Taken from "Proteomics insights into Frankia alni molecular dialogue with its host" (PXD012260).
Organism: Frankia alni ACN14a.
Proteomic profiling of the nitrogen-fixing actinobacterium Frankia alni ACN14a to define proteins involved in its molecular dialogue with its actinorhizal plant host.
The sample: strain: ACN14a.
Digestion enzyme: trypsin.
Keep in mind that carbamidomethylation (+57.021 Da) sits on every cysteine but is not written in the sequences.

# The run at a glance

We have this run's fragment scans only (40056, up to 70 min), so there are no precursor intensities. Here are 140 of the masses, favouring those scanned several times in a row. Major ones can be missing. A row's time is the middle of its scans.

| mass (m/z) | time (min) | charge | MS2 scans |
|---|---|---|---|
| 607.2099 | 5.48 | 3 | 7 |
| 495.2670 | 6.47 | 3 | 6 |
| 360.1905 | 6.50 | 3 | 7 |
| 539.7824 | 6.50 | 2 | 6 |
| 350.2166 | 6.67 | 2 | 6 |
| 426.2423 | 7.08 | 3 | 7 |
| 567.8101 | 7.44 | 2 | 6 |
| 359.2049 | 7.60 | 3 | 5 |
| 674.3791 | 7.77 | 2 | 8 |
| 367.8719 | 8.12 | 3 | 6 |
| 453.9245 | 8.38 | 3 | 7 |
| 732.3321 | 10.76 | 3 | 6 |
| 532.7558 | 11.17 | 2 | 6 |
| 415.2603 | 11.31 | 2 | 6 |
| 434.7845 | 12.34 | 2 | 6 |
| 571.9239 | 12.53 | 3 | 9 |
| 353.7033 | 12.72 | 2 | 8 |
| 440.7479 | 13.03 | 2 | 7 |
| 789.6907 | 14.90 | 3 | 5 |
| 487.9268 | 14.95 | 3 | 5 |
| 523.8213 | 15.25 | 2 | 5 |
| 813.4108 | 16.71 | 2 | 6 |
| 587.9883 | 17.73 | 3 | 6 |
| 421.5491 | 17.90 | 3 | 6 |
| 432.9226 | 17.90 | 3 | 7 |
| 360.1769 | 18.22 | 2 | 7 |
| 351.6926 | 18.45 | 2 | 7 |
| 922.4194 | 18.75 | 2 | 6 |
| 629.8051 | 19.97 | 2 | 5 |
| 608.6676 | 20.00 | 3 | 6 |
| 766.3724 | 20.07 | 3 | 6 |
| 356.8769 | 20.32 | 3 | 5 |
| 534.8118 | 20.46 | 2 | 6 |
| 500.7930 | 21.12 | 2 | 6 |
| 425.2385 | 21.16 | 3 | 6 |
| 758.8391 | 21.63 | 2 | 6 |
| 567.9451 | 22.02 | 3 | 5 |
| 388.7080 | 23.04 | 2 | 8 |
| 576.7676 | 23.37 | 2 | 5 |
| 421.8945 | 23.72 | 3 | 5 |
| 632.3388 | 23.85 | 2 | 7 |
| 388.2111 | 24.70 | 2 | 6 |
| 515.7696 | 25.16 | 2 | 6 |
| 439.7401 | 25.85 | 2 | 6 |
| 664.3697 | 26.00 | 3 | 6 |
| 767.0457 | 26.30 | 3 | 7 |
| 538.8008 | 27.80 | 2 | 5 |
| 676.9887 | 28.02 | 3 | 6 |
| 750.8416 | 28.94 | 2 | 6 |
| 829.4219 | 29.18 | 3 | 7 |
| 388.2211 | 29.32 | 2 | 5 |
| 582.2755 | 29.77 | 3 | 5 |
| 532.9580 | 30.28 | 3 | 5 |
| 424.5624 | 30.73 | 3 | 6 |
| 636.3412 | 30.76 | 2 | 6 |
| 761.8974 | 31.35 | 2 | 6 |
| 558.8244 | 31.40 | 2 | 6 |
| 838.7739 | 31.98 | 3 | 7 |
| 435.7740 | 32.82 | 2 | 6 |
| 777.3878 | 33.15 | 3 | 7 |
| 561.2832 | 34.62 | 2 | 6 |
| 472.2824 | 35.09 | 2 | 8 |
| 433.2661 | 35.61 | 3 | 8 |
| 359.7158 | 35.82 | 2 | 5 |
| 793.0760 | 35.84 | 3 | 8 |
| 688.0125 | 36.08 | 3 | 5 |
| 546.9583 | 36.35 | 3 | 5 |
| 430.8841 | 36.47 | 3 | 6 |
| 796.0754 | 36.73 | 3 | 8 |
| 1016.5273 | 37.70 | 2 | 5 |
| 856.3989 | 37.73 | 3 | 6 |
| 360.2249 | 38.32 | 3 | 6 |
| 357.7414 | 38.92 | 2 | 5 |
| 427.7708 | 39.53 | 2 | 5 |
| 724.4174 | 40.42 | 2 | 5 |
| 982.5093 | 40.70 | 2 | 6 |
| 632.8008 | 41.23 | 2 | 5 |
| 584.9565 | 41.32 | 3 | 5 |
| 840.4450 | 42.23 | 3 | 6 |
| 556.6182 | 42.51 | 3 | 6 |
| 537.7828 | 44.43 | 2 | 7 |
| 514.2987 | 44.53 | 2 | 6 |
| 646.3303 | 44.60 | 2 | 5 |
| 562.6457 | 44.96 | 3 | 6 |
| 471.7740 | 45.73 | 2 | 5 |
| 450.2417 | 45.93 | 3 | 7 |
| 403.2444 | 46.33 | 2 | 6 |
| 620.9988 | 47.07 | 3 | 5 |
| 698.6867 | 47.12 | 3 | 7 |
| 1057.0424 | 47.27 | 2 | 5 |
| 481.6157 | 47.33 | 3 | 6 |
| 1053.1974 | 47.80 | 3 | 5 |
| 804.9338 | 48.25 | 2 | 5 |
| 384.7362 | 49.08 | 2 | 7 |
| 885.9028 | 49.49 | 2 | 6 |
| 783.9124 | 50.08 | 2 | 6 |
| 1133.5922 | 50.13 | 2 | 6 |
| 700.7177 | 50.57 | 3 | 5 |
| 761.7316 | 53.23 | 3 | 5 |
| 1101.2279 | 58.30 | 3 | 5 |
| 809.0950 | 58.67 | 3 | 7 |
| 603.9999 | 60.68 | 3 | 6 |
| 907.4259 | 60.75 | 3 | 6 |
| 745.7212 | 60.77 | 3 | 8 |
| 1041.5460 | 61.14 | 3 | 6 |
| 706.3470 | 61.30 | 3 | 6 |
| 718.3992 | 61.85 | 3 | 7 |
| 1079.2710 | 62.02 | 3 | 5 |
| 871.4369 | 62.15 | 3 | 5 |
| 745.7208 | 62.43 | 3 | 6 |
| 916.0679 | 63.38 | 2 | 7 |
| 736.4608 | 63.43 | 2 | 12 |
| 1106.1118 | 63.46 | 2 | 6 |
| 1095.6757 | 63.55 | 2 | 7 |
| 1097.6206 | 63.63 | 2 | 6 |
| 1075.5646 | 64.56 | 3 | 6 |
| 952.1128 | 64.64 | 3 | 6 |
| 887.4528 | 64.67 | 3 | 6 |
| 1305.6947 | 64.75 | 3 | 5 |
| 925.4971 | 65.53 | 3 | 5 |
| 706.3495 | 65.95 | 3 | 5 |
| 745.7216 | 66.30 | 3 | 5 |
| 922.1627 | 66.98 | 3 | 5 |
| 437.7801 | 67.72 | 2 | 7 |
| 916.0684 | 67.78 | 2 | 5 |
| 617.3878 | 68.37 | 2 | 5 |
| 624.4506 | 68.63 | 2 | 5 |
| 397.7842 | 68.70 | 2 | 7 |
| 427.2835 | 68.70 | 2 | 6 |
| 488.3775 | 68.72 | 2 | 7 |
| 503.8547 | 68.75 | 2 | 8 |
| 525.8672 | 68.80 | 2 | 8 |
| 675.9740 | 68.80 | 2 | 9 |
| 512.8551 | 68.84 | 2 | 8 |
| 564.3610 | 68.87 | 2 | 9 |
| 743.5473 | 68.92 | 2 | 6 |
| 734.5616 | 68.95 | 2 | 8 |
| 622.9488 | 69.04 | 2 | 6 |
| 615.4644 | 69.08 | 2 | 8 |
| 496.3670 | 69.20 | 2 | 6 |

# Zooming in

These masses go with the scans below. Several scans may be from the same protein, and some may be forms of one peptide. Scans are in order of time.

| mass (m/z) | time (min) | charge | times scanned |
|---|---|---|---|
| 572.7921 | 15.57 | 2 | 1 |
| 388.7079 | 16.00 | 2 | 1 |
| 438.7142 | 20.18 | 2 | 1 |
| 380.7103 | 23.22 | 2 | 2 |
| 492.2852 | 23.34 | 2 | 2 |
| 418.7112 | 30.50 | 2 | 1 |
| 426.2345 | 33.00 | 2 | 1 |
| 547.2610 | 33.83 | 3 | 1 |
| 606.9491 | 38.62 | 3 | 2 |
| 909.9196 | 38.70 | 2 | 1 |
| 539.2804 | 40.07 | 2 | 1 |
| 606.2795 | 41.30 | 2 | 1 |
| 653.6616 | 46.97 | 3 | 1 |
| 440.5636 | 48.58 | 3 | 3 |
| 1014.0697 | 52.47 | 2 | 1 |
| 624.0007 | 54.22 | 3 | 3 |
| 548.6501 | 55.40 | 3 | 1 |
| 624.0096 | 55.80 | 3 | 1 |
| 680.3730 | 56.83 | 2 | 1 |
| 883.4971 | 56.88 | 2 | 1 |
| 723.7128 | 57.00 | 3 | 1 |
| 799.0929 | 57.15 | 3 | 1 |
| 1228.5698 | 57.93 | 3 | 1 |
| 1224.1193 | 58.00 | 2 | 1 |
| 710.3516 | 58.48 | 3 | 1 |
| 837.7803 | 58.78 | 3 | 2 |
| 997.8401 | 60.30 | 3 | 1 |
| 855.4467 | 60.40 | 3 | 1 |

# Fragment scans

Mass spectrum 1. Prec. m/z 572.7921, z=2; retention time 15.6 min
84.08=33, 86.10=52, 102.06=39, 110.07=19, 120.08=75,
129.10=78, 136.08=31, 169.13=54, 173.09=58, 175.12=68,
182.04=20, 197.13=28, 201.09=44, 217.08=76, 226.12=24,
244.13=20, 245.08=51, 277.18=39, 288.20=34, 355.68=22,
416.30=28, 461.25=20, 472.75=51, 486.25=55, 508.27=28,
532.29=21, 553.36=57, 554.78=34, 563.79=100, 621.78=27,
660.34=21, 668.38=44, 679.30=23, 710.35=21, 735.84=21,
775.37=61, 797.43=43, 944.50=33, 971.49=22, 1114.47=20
Peak identities: imm(K-NH3) at 84.08 | imm(L/I) at 86.10 | a1 at 102.06 | imm(H) at 110.07 | imm(F) at 120.08 | a2 at 173.09 | y1 at 175.12 | b2 at 201.09 | internal-ED-CO at 217.08 | internal-ED at 245.08 | y4^2 at 277.18 | y2 at 288.20 | y3 at 416.30 | y7^2 at 472.75 | y8^2 at 508.27 | y4 at 553.36 | p-H2O^2 at 563.79 | y5 at 668.38 | y6 at 797.43 | y7 at 944.50
Best candidate: EAFEDHKLR
Estimated confidence: 0.99
Source protein: Transcriptional regulatory protein (FRAAL0653, Q0RSX7)

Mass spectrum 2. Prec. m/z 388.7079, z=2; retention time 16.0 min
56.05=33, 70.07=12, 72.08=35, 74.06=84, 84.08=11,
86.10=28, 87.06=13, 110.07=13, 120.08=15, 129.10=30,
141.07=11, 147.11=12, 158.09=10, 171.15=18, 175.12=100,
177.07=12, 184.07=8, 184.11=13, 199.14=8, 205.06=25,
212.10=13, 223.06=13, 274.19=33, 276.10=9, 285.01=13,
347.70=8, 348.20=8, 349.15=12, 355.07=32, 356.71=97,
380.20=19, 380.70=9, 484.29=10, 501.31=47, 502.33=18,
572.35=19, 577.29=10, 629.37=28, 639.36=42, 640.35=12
Peak identities: imm(V) at 72.08 | imm(L/I) at 86.10 | imm(N) at 87.06 | b2-CH4SO at 141.07 | y1-NH3 at 158.09 | y1 at 175.12 | a2 at 177.07 | b2 at 205.06 | b3-CH4SO at 212.10 | y2 at 274.19 | b3 at 276.10 | p-CH4SO^2 at 356.71 | p-NH3^2 at 380.20 | y4-NH3 at 484.29 | y4 at 501.31 | y5 at 572.35 | y6 at 629.37
Best candidate: M[Oxidation]GANLVR
Estimated confidence: 0.99
Source protein: 6-phosphogluconate dehydrogenase (gnd, Q0RQF3)

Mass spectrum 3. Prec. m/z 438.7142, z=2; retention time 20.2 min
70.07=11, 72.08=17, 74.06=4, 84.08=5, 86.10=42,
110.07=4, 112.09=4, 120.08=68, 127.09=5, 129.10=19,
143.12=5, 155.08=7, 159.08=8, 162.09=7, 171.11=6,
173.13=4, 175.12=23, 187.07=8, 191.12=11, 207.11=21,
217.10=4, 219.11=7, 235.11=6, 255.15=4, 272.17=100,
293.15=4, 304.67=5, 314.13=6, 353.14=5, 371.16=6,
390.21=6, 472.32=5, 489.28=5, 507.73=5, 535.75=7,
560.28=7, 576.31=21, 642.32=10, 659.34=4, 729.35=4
Peak identities: imm(P) at 70.07 | imm(T) at 74.06 | imm(R-NH3) at 112.09 | imm(F) at 120.08 | internal-GP-CO at 127.09 | internal-GP at 155.08 | y1 at 175.12 | a2 at 207.11 | b2-H2O at 217.10 | b2 at 235.11 | y2-NH3 at 255.15 | y2 at 272.17 | y5^2 at 293.15 | internal-PTD at 314.13 | internal-GPTD at 371.16 | y6 at 642.32 | y7 at 729.35
Best candidate: FSGPTDPR
Estimated confidence: 0.99
Source protein: O-Glycosyl hydrolases (FRAAL6295, Q0RCA9)

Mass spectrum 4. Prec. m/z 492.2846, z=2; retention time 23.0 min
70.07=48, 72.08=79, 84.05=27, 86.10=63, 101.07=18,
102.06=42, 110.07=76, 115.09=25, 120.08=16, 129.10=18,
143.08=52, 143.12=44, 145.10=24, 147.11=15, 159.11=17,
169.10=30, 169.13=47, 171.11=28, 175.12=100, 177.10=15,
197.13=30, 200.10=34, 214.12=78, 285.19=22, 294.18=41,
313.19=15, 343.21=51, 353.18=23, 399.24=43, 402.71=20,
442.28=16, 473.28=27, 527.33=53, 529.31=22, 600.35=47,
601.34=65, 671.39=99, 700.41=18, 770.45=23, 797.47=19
Peak identities: imm(P) at 70.07 | imm(V) at 72.08 | imm(L/I) at 86.10 | a2 at 115.09 | b2 at 143.08 | internal-AV-CO at 143.12 | internal-AV at 171.11 | y1 at 175.12 | b3 at 214.12 | a4 at 285.19 | b4 at 313.19 | y4 at 442.28 | y5 at 529.31 | y6 at 600.35 | y7 at 671.39 | y8 at 770.45
Best candidate: AAAVAASPGLR
Estimated confidence: 0.99
Source protein: DNA polymerase III delta' subunit (holB, Q0RBI2)

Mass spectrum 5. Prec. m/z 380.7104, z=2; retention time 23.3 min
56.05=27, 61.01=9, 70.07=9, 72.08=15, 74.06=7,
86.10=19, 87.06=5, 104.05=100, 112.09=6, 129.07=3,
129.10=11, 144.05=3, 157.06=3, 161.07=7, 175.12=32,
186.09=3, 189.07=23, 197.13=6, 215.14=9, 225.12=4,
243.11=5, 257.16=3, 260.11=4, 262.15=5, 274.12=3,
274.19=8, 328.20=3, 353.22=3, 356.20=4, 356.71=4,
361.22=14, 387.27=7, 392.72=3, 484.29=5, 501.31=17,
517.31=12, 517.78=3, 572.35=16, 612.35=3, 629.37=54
Against scan 2, this peptide measures about 16.00 Da lighter. Shared peaks include that scan's y1, y2, y4, y5 and y6. Shifted by that mass: that scan's b2 to 189.07, b3 to 260.11.
Peak identities: imm(V) at 72.08 | imm(L/I) at 86.10 | imm(N) at 87.06 | imm(M) at 104.05 | imm(R-NH3) at 112.09 | internal-GA at 129.07 | a2 at 161.07 | y1 at 175.12 | internal-AN at 186.09 | b2 at 189.07 | internal-GAN at 243.11 | y2-NH3 at 257.16 | b3 at 260.11 | y2 at 274.19 | internal-GANL at 356.20 | y3 at 387.27 | y4-NH3 at 484.29 | y4 at 501.31 | y5 at 572.35 | y6-NH3 at 612.35 | y6 at 629.37
Best candidate: MGANLVR
Estimated confidence: 0.99
Source protein: 6-phosphogluconate dehydrogenase (gnd, Q0RQF3)

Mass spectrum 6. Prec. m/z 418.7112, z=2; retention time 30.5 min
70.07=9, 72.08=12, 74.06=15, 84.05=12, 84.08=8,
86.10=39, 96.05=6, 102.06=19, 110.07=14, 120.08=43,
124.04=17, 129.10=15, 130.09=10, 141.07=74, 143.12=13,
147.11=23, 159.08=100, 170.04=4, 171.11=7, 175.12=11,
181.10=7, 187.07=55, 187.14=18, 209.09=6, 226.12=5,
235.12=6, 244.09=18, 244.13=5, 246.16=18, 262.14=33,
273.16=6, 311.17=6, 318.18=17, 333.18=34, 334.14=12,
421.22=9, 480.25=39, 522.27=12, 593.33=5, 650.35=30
Peak identities: imm(E-H2O) at 84.05 | imm(K-NH3) at 84.08 | imm(L/I) at 86.10 | imm(E) at 102.06 | imm(F) at 120.08 | y1-H2O at 129.10 | y1-NH3 at 130.09 | internal-GL-CO at 143.12 | y1 at 147.11 | a2 at 159.08 | internal-GL at 171.11 | b2 at 187.07 | b3 at 244.09 | y2-H2O at 244.13 | y2 at 262.14 | internal-GLF at 318.18 | y3 at 333.18 | internal-FAD at 334.14 | y4 at 480.25 | y5 at 593.33 | y6 at 650.35
Best candidate: GEGLFADK
Estimated confidence: 0.99
Source protein: 6-phosphogluconate dehydrogenase (gnd, Q0RQF3)

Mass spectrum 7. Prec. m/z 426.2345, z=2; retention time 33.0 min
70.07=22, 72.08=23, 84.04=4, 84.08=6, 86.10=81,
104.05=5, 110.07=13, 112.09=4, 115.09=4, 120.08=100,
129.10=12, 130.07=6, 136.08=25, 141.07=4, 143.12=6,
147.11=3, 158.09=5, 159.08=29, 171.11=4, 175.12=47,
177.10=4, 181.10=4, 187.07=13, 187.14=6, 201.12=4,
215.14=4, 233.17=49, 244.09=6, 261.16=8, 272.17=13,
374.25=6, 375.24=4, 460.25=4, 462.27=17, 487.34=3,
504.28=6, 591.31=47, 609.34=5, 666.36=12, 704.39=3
Peak identities: imm(L/I) at 86.10 | imm(R-NH3) at 112.09 | imm(F) at 120.08 | y1-NH3 at 158.09 | y1 at 175.12 | internal-TL-CO at 187.14 | internal-LS at 201.12 | internal-TL at 215.14 | a2 at 233.17 | b2 at 261.16 | y4 at 504.28 | y5 at 591.31 | y6 at 704.39
Best candidate: FLSTLDR
Estimated confidence: 0.98
Source protein: O-Glycosyl hydrolases (FRAAL6295, Q0RCA9)
Likely also present: DAGFSISR [z=2] - b2 at 187.07 | b3 at 244.09 | y3 at 375.24 | y4 at 462.27 | y5 at 609.34 | y6 at 666.36

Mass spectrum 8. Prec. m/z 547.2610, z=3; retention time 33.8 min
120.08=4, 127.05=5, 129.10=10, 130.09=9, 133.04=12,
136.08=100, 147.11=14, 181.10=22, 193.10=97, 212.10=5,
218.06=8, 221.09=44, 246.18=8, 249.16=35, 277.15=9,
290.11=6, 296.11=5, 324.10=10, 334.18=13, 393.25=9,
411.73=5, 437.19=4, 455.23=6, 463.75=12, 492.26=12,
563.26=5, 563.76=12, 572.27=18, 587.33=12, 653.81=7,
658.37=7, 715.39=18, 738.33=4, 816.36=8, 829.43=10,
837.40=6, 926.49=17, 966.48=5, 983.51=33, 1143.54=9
Peak identities: imm(F) at 120.08 | y1-H2O at 129.10 | y1-NH3 at 130.09 | imm(C(cam)) at 133.04 | imm(Y) at 136.08 | y1 at 147.11 | a2 at 193.10 | internal-PN at 212.10 | internal-CG at 218.06 | b2 at 221.09 | y2 at 246.18 | internal-YL-CO at 249.16 | internal-YL at 277.15 | internal-YC-CO at 296.11 | internal-YC at 324.10 | b3 at 334.18 | y3 at 393.25 | internal-LYC at 437.19 | y9-NH3^2 at 455.23 | y9^2 at 463.75 | y10^2 at 492.26 | y11-NH3^2 at 563.76 | y11^2 at 572.27 | y5 at 587.33 | y12^2 at 653.81 | y6 at 658.37 | y7 at 715.39 | b14-H2O^2 at 738.33 | y8 at 829.43 | y9 at 926.49 | y10-NH3 at 966.48 | y10 at 983.51 | y11 at 1143.54
Best candidate: GYLYCGPNGAGHFVK
Estimated confidence: 0.99
Source protein: 6-phosphogluconate dehydrogenase (gnd, Q0RQF3)

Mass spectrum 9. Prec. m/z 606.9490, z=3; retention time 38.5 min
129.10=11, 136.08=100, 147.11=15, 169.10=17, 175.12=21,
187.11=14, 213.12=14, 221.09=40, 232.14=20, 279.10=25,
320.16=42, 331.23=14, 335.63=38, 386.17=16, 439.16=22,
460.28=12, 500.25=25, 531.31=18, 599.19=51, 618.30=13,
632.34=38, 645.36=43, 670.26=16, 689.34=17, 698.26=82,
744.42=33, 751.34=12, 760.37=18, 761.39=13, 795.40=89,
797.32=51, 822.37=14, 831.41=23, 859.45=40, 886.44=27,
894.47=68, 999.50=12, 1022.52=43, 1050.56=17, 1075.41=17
Peak identities: y1-H2O at 129.10 | imm(Y) at 136.08 | y1 at 147.11 | internal-YD at 279.10 | y3 at 331.23 | internal-NAEA at 386.17 | b4 at 439.16 | y4 at 460.28 | y5 at 531.31 | b5 at 599.19 | y6 at 645.36 | b6 at 698.26 | y7 at 744.42 | b7 at 797.32 | y8 at 859.45 | y9 at 1022.52 | b9 at 1075.41
Best candidate: DGHECVVYDVNAEAIK
Estimated confidence: 0.99
Source protein: 6-phosphogluconate dehydrogenase (gnd, Q0RQF3)
Likely also present: YGVVYTELNR [z=2] - y1 at 175.12 | b2 at 221.09 | b3 at 320.16 | y5 at 632.34 | y6 at 795.40 | y7 at 894.47 | y9 at 1050.56

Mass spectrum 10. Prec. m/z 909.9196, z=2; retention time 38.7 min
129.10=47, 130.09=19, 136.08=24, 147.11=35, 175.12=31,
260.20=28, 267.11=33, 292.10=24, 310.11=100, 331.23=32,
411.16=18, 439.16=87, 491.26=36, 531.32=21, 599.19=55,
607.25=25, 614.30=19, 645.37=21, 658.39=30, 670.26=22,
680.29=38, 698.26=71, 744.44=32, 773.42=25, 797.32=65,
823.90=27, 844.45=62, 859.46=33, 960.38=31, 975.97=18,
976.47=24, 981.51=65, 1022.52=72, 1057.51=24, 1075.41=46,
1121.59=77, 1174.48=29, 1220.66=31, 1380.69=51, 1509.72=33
Same neutral mass as scan 9, in a different charge state and at about the same time. Recurring here: that scan's b6, b7, b9, y1, y3, y5, y8 and y9.
Peak identities: y1-H2O at 129.10 | y1-NH3 at 130.09 | imm(Y) at 136.08 | y1 at 147.11 | y2 at 260.20 | internal-HE at 267.11 | b3-H2O at 292.10 | b3 at 310.11 | y3 at 331.23 | a4 at 411.16 | b4 at 439.16 | y5 at 531.32 | b5 at 599.19 | a6 at 670.26 | b12^2 at 680.29 | b6 at 698.26 | b7 at 797.32 | y14^2 at 823.90 | y8 at 859.46 | b8 at 960.38 | y9 at 1022.52 | b9 at 1075.41 | y10 at 1121.59 | b10 at 1174.48 | y11 at 1220.66 | y12 at 1380.69 | y13 at 1509.72
Best candidate: DGHECVVYDVNAEAIK
Estimated confidence: 0.99
Source protein: 6-phosphogluconate dehydrogenase (gnd, Q0RQF3)

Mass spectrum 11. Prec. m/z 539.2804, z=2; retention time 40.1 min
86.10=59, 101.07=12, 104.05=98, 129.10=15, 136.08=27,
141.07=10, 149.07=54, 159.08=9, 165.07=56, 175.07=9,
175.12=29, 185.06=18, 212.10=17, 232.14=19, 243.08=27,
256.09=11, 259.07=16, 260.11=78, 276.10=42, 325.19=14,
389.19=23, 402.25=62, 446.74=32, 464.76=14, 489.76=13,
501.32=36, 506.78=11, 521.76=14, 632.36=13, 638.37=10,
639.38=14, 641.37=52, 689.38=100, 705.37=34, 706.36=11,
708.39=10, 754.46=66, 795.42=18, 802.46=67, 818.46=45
Peak identities: imm(L/I) at 86.10 | imm(Q) at 101.07 | imm(M) at 104.05 | y1 at 175.12 | b2-CH4SO at 212.10 | y2 at 232.14 | b2-NH3 at 259.07 | b2 at 276.10 | b3-CH4SO at 325.19 | b3 at 389.19 | y4 at 402.25 | y5 at 501.32 | y6 at 632.36 | y7 at 689.38 | y8 at 802.46
Best candidate: M[Oxidation]QLGMVGLGR
Estimated confidence: 0.99
Source protein: 6-phosphogluconate dehydrogenase (gnd, Q0RQF3)

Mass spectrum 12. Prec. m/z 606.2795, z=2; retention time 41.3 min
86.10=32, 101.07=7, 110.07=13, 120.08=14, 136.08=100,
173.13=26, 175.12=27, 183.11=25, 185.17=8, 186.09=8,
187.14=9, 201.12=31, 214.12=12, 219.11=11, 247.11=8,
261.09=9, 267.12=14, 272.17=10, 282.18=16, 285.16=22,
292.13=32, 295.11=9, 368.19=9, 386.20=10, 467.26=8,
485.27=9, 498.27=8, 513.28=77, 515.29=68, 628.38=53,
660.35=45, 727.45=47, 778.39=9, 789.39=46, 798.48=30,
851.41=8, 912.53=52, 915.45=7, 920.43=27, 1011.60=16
Peak identities: a2 at 101.07 | imm(F) at 120.08 | imm(Y) at 136.08 | y1 at 175.12 | y2 at 272.17 | b3 at 292.13 | y5 at 513.28 | y6 at 660.35 | y7 at 789.39 | y8 at 920.43
Best candidate: GAYMEFPGSPR
Estimated confidence: 0.99
Source protein: O-Glycosyl hydrolases (FRAAL6295, Q0RCA9)
Likely also present: VTVNAVLPGSVR [z=2] - b2 at 201.12 | b5 at 485.27 | y5 at 515.29 | y6 at 628.38 | y7 at 727.45 | y8 at 798.48 | y9 at 912.53 | y10 at 1011.60

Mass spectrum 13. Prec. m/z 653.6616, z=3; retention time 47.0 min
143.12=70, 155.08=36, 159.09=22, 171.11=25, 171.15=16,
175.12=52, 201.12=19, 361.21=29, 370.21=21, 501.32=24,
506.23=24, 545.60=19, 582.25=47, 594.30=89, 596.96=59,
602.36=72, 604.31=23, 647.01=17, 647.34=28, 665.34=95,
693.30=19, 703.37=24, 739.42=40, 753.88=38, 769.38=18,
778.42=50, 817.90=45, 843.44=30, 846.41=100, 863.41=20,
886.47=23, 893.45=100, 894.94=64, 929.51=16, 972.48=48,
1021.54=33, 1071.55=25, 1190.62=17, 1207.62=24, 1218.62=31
Peak identities: a2 at 143.12 | internal-PG at 155.08 | imm(W) at 159.09 | b2 at 171.11 | y1 at 175.12 | internal-PGPTND at 582.25 | y5 at 594.30 | y16^3 at 596.96 | y10^2 at 604.31 | y6 at 665.34 | y13^2 at 769.38 | y7 at 778.42 | y14^2 at 817.90 | y15^2 at 846.41 | y8 at 893.45 | y16^2 at 894.94 | y9 at 1021.54 | y10 at 1207.62
Best candidate: GLPGPTNDWKDLAGQAYR
Estimated confidence: 0.99
Source protein: O-Glycosyl hydrolases (FRAAL6295, Q0RCA9)
Likely also present: VVERFPDEVFHTVINR [z=3] - y4 at 501.32 | y5 at 602.36 | y6 at 739.42 | b7 at 843.44 | b8 at 972.48 | b9 at 1071.55 | b10 at 1218.62

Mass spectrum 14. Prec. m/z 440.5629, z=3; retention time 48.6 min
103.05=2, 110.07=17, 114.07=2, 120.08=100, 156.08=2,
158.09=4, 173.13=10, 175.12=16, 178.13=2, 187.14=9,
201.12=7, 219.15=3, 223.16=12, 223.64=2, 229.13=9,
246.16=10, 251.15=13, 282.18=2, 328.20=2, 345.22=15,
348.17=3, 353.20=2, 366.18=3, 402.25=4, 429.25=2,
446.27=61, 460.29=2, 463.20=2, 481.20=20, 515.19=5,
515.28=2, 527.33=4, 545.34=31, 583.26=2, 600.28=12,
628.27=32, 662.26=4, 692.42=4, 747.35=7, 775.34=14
Peak identities: imm(H) at 110.07 | imm(F) at 120.08 | y1-NH3 at 158.09 | internal-VT-CO at 173.13 | y1 at 175.12 | internal-VT at 201.12 | a2 at 223.16 | y4^2 at 223.64 | y2-NH3 at 229.13 | y2 at 246.16 | b2 at 251.15 | y3-NH3 at 328.20 | y3 at 345.22 | b3-H2O at 348.17 | b3 at 366.18 | y4-NH3 at 429.25 | y4 at 446.27 | b4-H2O at 463.20 | b4 at 481.20 | y5-H2O at 527.33 | y5 at 545.34 | a5 at 600.28 | b5 at 628.27 | y6 at 692.42 | a6 at 747.35 | b6 at 775.34
Best candidate: HIDDFFVTVAR
Estimated confidence: 0.99
Source protein: Transcriptional regulatory protein (FRAAL0653, Q0RSX7)

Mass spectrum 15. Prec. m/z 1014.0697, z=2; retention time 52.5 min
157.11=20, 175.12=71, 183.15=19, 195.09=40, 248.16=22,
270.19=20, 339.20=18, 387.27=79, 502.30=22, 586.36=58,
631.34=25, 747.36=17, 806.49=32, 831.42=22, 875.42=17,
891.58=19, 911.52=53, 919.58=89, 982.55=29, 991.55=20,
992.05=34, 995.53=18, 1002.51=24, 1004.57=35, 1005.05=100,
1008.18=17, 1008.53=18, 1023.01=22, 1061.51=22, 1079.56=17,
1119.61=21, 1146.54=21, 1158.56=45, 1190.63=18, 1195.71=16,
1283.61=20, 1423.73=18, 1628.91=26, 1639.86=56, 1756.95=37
Peak identities: y1-H2O at 157.11 | y1 at 175.12 | b2 at 270.19 | y3 at 387.27 | y4 at 502.30 | y5 at 631.34 | y7 at 831.42 | p-H2O^2 at 1004.57 | p-NH3^2 at 1005.05 | b11 at 1195.71 | b15 at 1639.86 | y16 at 1756.95
Best candidate: RIPVVVLTTSEAEEDVLR selected as M+1
Estimated confidence: 0.85
Source protein: Transcriptional regulatory protein (FRAAL0653, Q0RSX7)

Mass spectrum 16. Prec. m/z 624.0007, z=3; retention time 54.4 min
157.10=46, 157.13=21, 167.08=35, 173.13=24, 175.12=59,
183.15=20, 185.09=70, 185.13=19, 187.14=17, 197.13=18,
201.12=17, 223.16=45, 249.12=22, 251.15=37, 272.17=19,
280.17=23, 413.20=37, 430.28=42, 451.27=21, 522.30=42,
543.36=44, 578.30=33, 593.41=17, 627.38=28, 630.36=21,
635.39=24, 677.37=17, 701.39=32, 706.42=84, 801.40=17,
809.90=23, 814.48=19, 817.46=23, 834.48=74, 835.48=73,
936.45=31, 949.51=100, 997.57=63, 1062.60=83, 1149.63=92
Peak identities: y1 at 175.12 | y3 at 451.27 | y4 at 522.30 | b5 at 578.30 | y5 at 635.39 | y6 at 706.42 | y7-H2O at 817.46 | y7 at 835.48 | b9 at 936.45
Best candidate: NHLNVVSDGVEALAYLR
Estimated confidence: 0.99
Source protein: Transcriptional regulatory protein (FRAAL0653, Q0RSX7)
Likely also present: AITFLAGEVGIR [z=2] - b2 at 185.13 | y6 at 630.36 | y7 at 701.39 | y8 at 814.48 | y10 at 1062.60

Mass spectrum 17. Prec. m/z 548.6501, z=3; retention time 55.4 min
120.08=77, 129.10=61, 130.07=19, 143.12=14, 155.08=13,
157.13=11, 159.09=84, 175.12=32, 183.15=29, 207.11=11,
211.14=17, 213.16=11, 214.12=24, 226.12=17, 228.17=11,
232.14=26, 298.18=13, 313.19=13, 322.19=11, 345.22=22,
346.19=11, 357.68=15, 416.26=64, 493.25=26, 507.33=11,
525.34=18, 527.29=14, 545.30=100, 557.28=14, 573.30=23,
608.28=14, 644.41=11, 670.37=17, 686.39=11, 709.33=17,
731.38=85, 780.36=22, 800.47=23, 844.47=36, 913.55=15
Peak identities: imm(F) at 120.08 | imm(W) at 159.09 | y1 at 175.12 | b2-NH3 at 211.14 | b2 at 228.17 | y2 at 232.14 | internal-PIS at 298.18 | y3 at 345.22 | y6-NH3^2 at 357.68 | y4 at 416.26 | b5-H2O at 507.33 | b5 at 525.34 | y5-H2O at 527.29 | y5 at 545.30 | internal-PISFQ at 573.30 | internal-PISFQL at 686.39 | y6 at 731.38 | b7 at 800.47 | y7 at 844.47 | b8 at 913.55
Best candidate: KVPISFQLWEALGR
Estimated confidence: 0.90
Source protein: O-Glycosyl hydrolases (FRAAL6295, Q0RCA9)
Likely also present: VNVLVPGAIATDFGGGR [z=3] - b2 at 214.12 | b3 at 313.19 | y4 at 346.19 | y5 at 493.25 | y6 at 608.28 | y7 at 709.33 | y8 at 780.36

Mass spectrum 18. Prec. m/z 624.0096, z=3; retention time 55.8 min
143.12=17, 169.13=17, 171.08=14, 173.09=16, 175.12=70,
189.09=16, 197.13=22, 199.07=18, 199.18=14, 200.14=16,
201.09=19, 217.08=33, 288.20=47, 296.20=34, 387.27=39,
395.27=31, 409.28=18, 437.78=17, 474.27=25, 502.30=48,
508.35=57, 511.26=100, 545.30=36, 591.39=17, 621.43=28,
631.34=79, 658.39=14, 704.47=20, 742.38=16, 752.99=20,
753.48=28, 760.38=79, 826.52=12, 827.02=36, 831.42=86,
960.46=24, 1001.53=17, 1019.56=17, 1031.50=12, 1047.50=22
Peak identities: internal-PV-CO at 169.13 | internal-TS-H2O at 171.08 | internal-EA-CO at 173.09 | y1 at 175.12 | internal-TS at 189.09 | internal-PV at 197.13 | internal-SE-H2O at 199.07 | internal-EA at 201.09 | internal-SE at 217.08 | y2 at 288.20 | internal-PVV at 296.20 | y3 at 387.27 | internal-PVVV at 395.27 | b4 at 409.28 | y4 at 502.30 | b5 at 508.35 | b6 at 621.43 | y5 at 631.34 | b7-H2O at 704.47 | y6-H2O at 742.38 | y6 at 760.38 | y7 at 831.42 | y8 at 960.46 | y9 at 1047.50
Best candidate: IPVVVLTTSEAEEDVLR
Estimated confidence: 0.99
Source protein: Transcriptional regulatory protein (FRAAL0653, Q0RSX7)

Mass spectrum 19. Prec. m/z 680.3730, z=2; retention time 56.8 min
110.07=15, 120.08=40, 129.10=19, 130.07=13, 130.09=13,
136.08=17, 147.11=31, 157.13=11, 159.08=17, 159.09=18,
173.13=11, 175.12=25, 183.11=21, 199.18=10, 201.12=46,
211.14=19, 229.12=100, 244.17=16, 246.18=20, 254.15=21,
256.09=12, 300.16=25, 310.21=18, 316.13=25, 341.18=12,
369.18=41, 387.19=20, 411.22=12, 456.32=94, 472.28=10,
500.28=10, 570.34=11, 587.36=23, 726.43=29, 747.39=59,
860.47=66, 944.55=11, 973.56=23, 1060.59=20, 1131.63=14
Peak identities: y1-H2O at 129.10 | y1-NH3 at 130.09 | y1 at 147.11 | internal-AS at 159.08 | a2 at 201.12 | internal-PL at 211.14 | b2 at 229.12 | y2 at 246.18 | b3 at 300.16 | internal-PLV at 310.21 | b4-H2O at 369.18 | b4 at 387.19 | y4 at 456.32 | a5 at 472.28 | b5 at 500.28 | y5-NH3 at 570.34 | y5 at 587.36 | y6 at 747.39 | y7 at 860.47 | y8 at 973.56 | y9 at 1060.59 | y10 at 1131.63
Best candidate: LDASLLCMPLVK
Estimated confidence: 0.99
Source protein: O-Glycosyl hydrolases (FRAAL6295, Q0RCA9)

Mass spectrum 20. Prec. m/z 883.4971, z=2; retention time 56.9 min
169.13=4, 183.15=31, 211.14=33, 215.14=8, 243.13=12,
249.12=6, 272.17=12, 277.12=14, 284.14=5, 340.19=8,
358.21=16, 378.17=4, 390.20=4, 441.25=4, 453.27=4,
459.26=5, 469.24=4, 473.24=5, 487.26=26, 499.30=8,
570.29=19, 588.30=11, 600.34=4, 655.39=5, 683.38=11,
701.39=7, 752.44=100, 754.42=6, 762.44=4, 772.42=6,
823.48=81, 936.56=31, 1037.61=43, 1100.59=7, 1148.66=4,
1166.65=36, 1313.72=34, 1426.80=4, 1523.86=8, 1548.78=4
Peak identities: internal-PL-CO at 183.15 | internal-PL at 211.14 | a2 at 215.14 | b2 at 243.13 | internal-FE-CO at 249.12 | y2 at 272.17 | internal-FE at 277.12 | b3 at 340.19 | internal-PLF at 358.21 | internal-FET at 378.17 | internal-LFE at 390.20 | b4 at 453.27 | internal-EPLF at 487.26 | y5 at 499.30 | internal-PLFET at 588.30 | b5 at 600.34 | y7 at 655.39 | internal-PLFETI at 701.39 | y8 at 752.44 | y15^2 at 762.44 | y9 at 823.48 | y10 at 936.56 | y11 at 1037.61 | y12 at 1166.65 | y13 at 1313.72 | y14 at 1426.80 | y15 at 1523.86
Best candidate: LEPLFETIAPGVGAVPR
Estimated confidence: 0.99
Source protein: 6-phosphogluconate dehydrogenase (gnd, Q0RQF3)

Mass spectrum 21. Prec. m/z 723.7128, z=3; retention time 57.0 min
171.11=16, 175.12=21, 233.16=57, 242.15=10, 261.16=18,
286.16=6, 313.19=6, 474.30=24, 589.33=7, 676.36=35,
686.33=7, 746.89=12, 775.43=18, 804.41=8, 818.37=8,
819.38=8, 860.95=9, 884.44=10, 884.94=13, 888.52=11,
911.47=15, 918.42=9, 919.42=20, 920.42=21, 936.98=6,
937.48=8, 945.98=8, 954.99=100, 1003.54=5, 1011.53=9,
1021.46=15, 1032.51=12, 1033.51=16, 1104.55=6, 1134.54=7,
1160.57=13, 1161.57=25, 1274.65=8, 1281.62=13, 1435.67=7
Peak identities: y1 at 175.12 | a2 at 233.16 | b2 at 261.16 | y4 at 474.30 | y5 at 589.33 | y6 at 676.36 | y13^2 at 746.89 | y7 at 775.43 | y14^2 at 804.41 | y15^2 at 860.95 | y8 at 888.52 | y16^2 at 911.47 | y17-H2O^2 at 945.98 | y17^2 at 954.99 | y9 at 1003.54 | y18^2 at 1011.53 | b11 at 1281.62
Best candidate: FLSTLDRFGEDLVSDSLVR
Estimated confidence: 0.99
Source protein: O-Glycosyl hydrolases (FRAAL6295, Q0RCA9)

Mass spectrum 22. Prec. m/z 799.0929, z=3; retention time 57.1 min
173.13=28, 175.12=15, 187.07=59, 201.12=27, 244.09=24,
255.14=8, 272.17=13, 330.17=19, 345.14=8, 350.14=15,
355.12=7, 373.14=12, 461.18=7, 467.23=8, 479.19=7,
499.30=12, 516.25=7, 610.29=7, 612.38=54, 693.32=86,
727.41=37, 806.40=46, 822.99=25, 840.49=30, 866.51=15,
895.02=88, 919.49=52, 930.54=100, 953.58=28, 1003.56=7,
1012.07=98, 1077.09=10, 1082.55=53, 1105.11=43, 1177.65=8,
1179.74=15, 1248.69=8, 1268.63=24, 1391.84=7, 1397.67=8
Peak identities: y1 at 175.12 | b2 at 187.07 | b3 at 244.09 | y2-NH3 at 255.14 | y2 at 272.17 | a4 at 345.14 | internal-GEY at 350.14 | b4-H2O at 355.12 | b4 at 373.14 | y4 at 499.30 | y5 at 612.38 | y6 at 727.41 | y14^2 at 822.99 | y7 at 840.49 | y15^2 at 866.51 | y16^2 at 895.02 | y17^2 at 930.54 | y8 at 953.58 | y18-NH3^2 at 1003.56 | y18^2 at 1012.07 | y20^2 at 1105.11 | y10 at 1179.74 | y12 at 1391.84
Best candidate: GEGEYAGSPRPDLILLDLNLPR
Estimated confidence: 0.99
Source protein: Transcriptional regulatory protein (FRAAL0653, Q0RSX7)
Likely also present: SLEWYLLPEYER [z=2] - b2 at 201.12 | b3 at 330.17 | y3 at 467.23 | b4 at 516.25 | y5 at 693.32 | y6 at 806.40 | y7 at 919.49 | y8 at 1082.55 | y9 at 1268.63 | y10 at 1397.67

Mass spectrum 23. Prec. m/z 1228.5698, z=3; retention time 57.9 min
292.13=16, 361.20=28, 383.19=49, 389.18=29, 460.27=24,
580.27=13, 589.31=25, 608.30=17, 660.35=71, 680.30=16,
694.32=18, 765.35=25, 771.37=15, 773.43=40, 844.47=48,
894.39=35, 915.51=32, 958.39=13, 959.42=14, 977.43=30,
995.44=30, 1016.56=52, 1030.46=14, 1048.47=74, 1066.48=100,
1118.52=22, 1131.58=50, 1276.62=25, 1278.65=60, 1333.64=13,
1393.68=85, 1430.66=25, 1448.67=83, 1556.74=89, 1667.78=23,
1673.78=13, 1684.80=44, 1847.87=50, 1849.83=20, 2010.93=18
Peak identities: internal-QY at 292.13 | y2 at 361.20 | internal-PLGD at 383.19 | internal-PQY at 389.18 | y3 at 460.27 | b5 at 580.27 | y4 at 589.31 | internal-PLGDPQ at 608.30 | y5 at 660.35 | internal-PQYYQ at 680.30 | b6 at 694.32 | b7 at 765.35 | y6 at 773.43 | y7 at 844.47 | b8 at 894.39 | y8 at 915.51 | b9-H2O at 977.43 | b9 at 995.44 | y9 at 1016.56 | b10-H2O at 1048.47 | b10 at 1066.48 | y18^2 at 1118.52 | y10 at 1131.58 | b12 at 1276.62 | y11 at 1278.65 | b13 at 1333.64 | y12 at 1393.68 | b14-H2O at 1430.66 | b14 at 1448.67 | y13 at 1556.74 | y14-NH3 at 1667.78 | b16 at 1673.78 | y14 at 1684.80 | y15 at 1847.87 | y16 at 2010.93
Best candidate: EALEHNAETAPLGDPQYYQYDFDTAAIAEVWR
Estimated confidence: 0.99
Source protein: 6-phosphogluconate dehydrogenase (gnd, Q0RQF3)

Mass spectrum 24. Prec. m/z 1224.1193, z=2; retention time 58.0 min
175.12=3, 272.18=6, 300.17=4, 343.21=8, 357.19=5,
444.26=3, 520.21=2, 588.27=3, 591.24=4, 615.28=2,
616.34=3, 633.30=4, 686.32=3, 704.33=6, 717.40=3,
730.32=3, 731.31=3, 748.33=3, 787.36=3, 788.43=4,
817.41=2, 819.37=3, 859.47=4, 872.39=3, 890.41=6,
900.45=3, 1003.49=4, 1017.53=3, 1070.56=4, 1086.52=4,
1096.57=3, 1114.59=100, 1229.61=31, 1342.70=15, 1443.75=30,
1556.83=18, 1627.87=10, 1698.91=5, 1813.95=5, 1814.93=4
Peak identities: -
Best candidate: no confident match

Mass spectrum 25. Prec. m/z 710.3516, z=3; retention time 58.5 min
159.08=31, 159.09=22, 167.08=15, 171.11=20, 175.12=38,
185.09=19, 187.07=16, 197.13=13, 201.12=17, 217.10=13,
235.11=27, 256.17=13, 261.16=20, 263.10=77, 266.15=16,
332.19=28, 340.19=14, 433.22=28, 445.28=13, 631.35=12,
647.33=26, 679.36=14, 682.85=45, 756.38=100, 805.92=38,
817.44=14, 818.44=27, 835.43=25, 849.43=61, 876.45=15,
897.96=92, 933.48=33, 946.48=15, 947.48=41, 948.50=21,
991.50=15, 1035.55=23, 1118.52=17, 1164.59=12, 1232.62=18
Peak identities: internal-AS at 159.08 | internal-PS-H2O at 167.08 | y1 at 175.12 | internal-PS at 185.09 | internal-DA at 187.07 | internal-SL at 201.12 | a2 at 235.11 | b2 at 263.10 | y6^2 at 340.19 | y8^2 at 433.22 | y12^2 at 647.33 | y6 at 679.36 | y13^2 at 682.85 | y14^2 at 756.38 | y15^2 at 805.92 | y16^2 at 849.43 | y17^2 at 897.96 | y18^2 at 933.48
Best candidate: FDAPSVFASLLDADRGGSFR selected as M+1
Estimated confidence: 0.99
Source protein: O-Glycosyl hydrolases (FRAAL6295, Q0RCA9)

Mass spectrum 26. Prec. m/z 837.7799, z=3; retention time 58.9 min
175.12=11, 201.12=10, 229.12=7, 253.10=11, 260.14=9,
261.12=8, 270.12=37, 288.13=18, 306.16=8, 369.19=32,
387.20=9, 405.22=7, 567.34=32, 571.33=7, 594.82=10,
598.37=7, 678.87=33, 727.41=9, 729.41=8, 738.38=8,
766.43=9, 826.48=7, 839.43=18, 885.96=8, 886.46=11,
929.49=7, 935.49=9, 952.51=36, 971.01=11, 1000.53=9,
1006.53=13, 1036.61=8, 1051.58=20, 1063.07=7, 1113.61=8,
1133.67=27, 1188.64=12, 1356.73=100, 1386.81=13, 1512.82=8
Peak identities: y1 at 175.12 | internal-TV at 201.12 | internal-VE at 229.12 | a2 at 260.14 | b2-H2O at 270.12 | b2 at 288.13 | internal-PAH at 306.16 | b3-H2O at 369.19 | b3 at 387.20 | internal-VPAH at 405.22 | b5 at 571.33 | y10^2 at 594.82 | y12^2 at 678.87 | y6 at 738.38 | y7 at 839.43 | y16^2 at 885.96 | y16^2 isotope at 886.46 | y17^2 at 935.49 | y8 at 952.51 | y18^2 at 971.01 | y19^2 at 1006.53 | y9 at 1051.58 | y20^2 at 1063.07 | y10 at 1188.64 | y12 at 1356.73 | y14 at 1512.82
Best candidate: WTVLAAVEEGVPAHVLTASLYER
Estimated confidence: 0.99
Source protein: 6-phosphogluconate dehydrogenase (gnd, Q0RQF3)

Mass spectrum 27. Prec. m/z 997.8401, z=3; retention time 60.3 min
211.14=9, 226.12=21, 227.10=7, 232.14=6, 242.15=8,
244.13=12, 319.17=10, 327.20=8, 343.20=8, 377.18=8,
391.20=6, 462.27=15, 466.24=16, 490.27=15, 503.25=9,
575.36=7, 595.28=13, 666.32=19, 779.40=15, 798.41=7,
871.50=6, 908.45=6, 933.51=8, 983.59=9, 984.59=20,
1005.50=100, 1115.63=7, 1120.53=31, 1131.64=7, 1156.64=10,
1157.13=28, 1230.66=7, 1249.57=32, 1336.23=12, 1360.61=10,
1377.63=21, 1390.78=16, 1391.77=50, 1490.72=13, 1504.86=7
Peak identities: b3-H2O at 226.12 | internal-PE at 227.10 | y2 at 232.14 | internal-LQ at 242.15 | b3 at 244.13 | y3 at 319.17 | b4 at 343.20 | y4 at 466.24 | y9^2 at 503.25 | y5 at 595.28 | y6 at 666.32 | y7 at 779.40 | b8-H2O at 798.41 | y8 at 908.45 | y9 at 1005.50 | y10 at 1120.53 | y11 at 1249.57 | y12-NH3 at 1360.61 | y12 at 1377.63 | y13 at 1490.72
Best candidate: GSVVSSWLLDLTATALQEDPELAEFSGR
Estimated confidence: 0.99
Source protein: 6-phosphogluconate dehydrogenase (gnd, Q0RQF3)
Likely also present: YGIGVIPYFPLANGLLTGK [z=2] - b4 at 391.20 | b5 at 490.27 | y10 at 983.59 | y13 at 1390.78

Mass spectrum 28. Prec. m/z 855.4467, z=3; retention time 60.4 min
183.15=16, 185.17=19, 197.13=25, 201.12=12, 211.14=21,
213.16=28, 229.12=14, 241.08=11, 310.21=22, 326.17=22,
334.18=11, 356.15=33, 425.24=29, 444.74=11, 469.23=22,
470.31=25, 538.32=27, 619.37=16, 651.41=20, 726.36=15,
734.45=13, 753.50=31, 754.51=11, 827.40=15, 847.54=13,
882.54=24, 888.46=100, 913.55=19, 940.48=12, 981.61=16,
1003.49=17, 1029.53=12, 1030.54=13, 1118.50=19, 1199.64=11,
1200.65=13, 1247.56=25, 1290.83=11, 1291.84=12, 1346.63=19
Peak identities: b2-H2O at 241.08 | internal-PLV at 310.21 | internal-PVE at 326.17 | b3 at 356.15 | internal-VPVE at 425.24 | y8^2 at 444.74 | b4 at 469.23 | internal-PVEVL at 538.32 | y5 at 619.37 | internal-PVEVLL at 651.41 | y8 at 888.46 | y9 at 1003.49 | y10 at 1118.50 | y11 at 1247.56 | y12 at 1346.63
Best candidate: [Acetyl]-SEPLVPVEVLLVEDDPGDVLMTR
Estimated confidence: 0.90
Source protein: Transcriptional regulatory protein (FRAAL0653, Q0RSX7)

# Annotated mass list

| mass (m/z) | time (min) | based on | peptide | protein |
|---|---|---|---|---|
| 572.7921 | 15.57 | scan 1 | EAFEDHKLR | Transcriptional regulatory protein (Q0RSX7) |
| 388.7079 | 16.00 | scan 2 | M[Oxidation]GANLVR | gnd |
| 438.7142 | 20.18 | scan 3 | FSGPTDPR | O-Glycosyl hydrolases (Q0RCA9) |
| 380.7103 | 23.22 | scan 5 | MGANLVR | gnd |
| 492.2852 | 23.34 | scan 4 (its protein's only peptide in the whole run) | AAAVAASPGLR | holB (rests on one peptide) |
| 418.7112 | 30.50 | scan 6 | GEGLFADK | gnd |
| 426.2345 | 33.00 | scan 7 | FLSTLDR | O-Glycosyl hydrolases (Q0RCA9) |
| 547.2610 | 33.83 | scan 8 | GYLYCGPNGAGHFVK | gnd |
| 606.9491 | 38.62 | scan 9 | DGHECVVYDVNAEAIK | gnd |
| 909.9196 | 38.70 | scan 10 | DGHECVVYDVNAEAIK | gnd |
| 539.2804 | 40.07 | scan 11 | M[Oxidation]QLGMVGLGR | gnd |
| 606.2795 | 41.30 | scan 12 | GAYMEFPGSPR | O-Glycosyl hydrolases (Q0RCA9) |
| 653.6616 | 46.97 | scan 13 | GLPGPTNDWKDLAGQAYR | O-Glycosyl hydrolases (Q0RCA9) |
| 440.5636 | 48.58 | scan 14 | HIDDFFVTVAR | Transcriptional regulatory protein (Q0RSX7) |
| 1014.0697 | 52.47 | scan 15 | RIPVVVLTTSEAEEDVLR selected as M+1 | Transcriptional regulatory protein (Q0RSX7) |
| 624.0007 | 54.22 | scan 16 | NHLNVVSDGVEALAYLR | Transcriptional regulatory protein (Q0RSX7) |
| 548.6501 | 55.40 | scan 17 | KVPISFQLWEALGR | O-Glycosyl hydrolases (Q0RCA9) |
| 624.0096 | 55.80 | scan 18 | IPVVVLTTSEAEEDVLR | Transcriptional regulatory protein (Q0RSX7) |
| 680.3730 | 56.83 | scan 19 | LDASLLCMPLVK | O-Glycosyl hydrolases (Q0RCA9) |
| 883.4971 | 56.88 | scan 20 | LEPLFETIAPGVGAVPR | gnd |
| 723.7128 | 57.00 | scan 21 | FLSTLDRFGEDLVSDSLVR | O-Glycosyl hydrolases (Q0RCA9) |
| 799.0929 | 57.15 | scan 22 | GEGEYAGSPRPDLILLDLNLPR | Transcriptional regulatory protein (Q0RSX7) |
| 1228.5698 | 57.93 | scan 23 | EALEHNAETAPLGDPQYYQYDFDTAAIAEVWR | gnd |
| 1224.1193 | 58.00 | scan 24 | unknown | - |
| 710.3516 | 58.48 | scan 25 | FDAPSVFASLLDADRGGSFR selected as M+1 | O-Glycosyl hydrolases (Q0RCA9) |
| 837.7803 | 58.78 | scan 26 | WTVLAAVEEGVPAHVLTASLYER | gnd |
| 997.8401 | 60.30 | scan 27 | GSVVSSWLLDLTATALQEDPELAEFSGR | gnd |
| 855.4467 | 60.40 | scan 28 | [Acetyl]-SEPLVPVEVLLVEDDPGDVLMTR | Transcriptional regulatory protein (Q0RSX7) |

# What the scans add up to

- Scans 1, 14, 15, 16, 18, 22 and 28: 7 peptides of Transcriptional regulatory protein (FRAAL0653, Q0RSX7). These scans cover residues 2-72, 90-107 and 132-142 of its 146 residues.
- Scans 2, 5, 6, 8, 9, 10, 11, 20, 23, 26 and 27: 9 peptides of 6-phosphogluconate dehydrogenase (gnd, Q0RQF3). These scans cover residues 1-17, 22-37, 144-160, 174-188, 217-248, 250-277, 286-308 and 313-320 of its 341 residues.
- Scans 3, 7, 12, 13, 17, 19, 21 and 25: 8 peptides of O-Glycosyl hydrolases (FRAAL6295, Q0RCA9). These scans cover residues 38-57, 366-379, 427-444 and 456-505 of its 594 residues.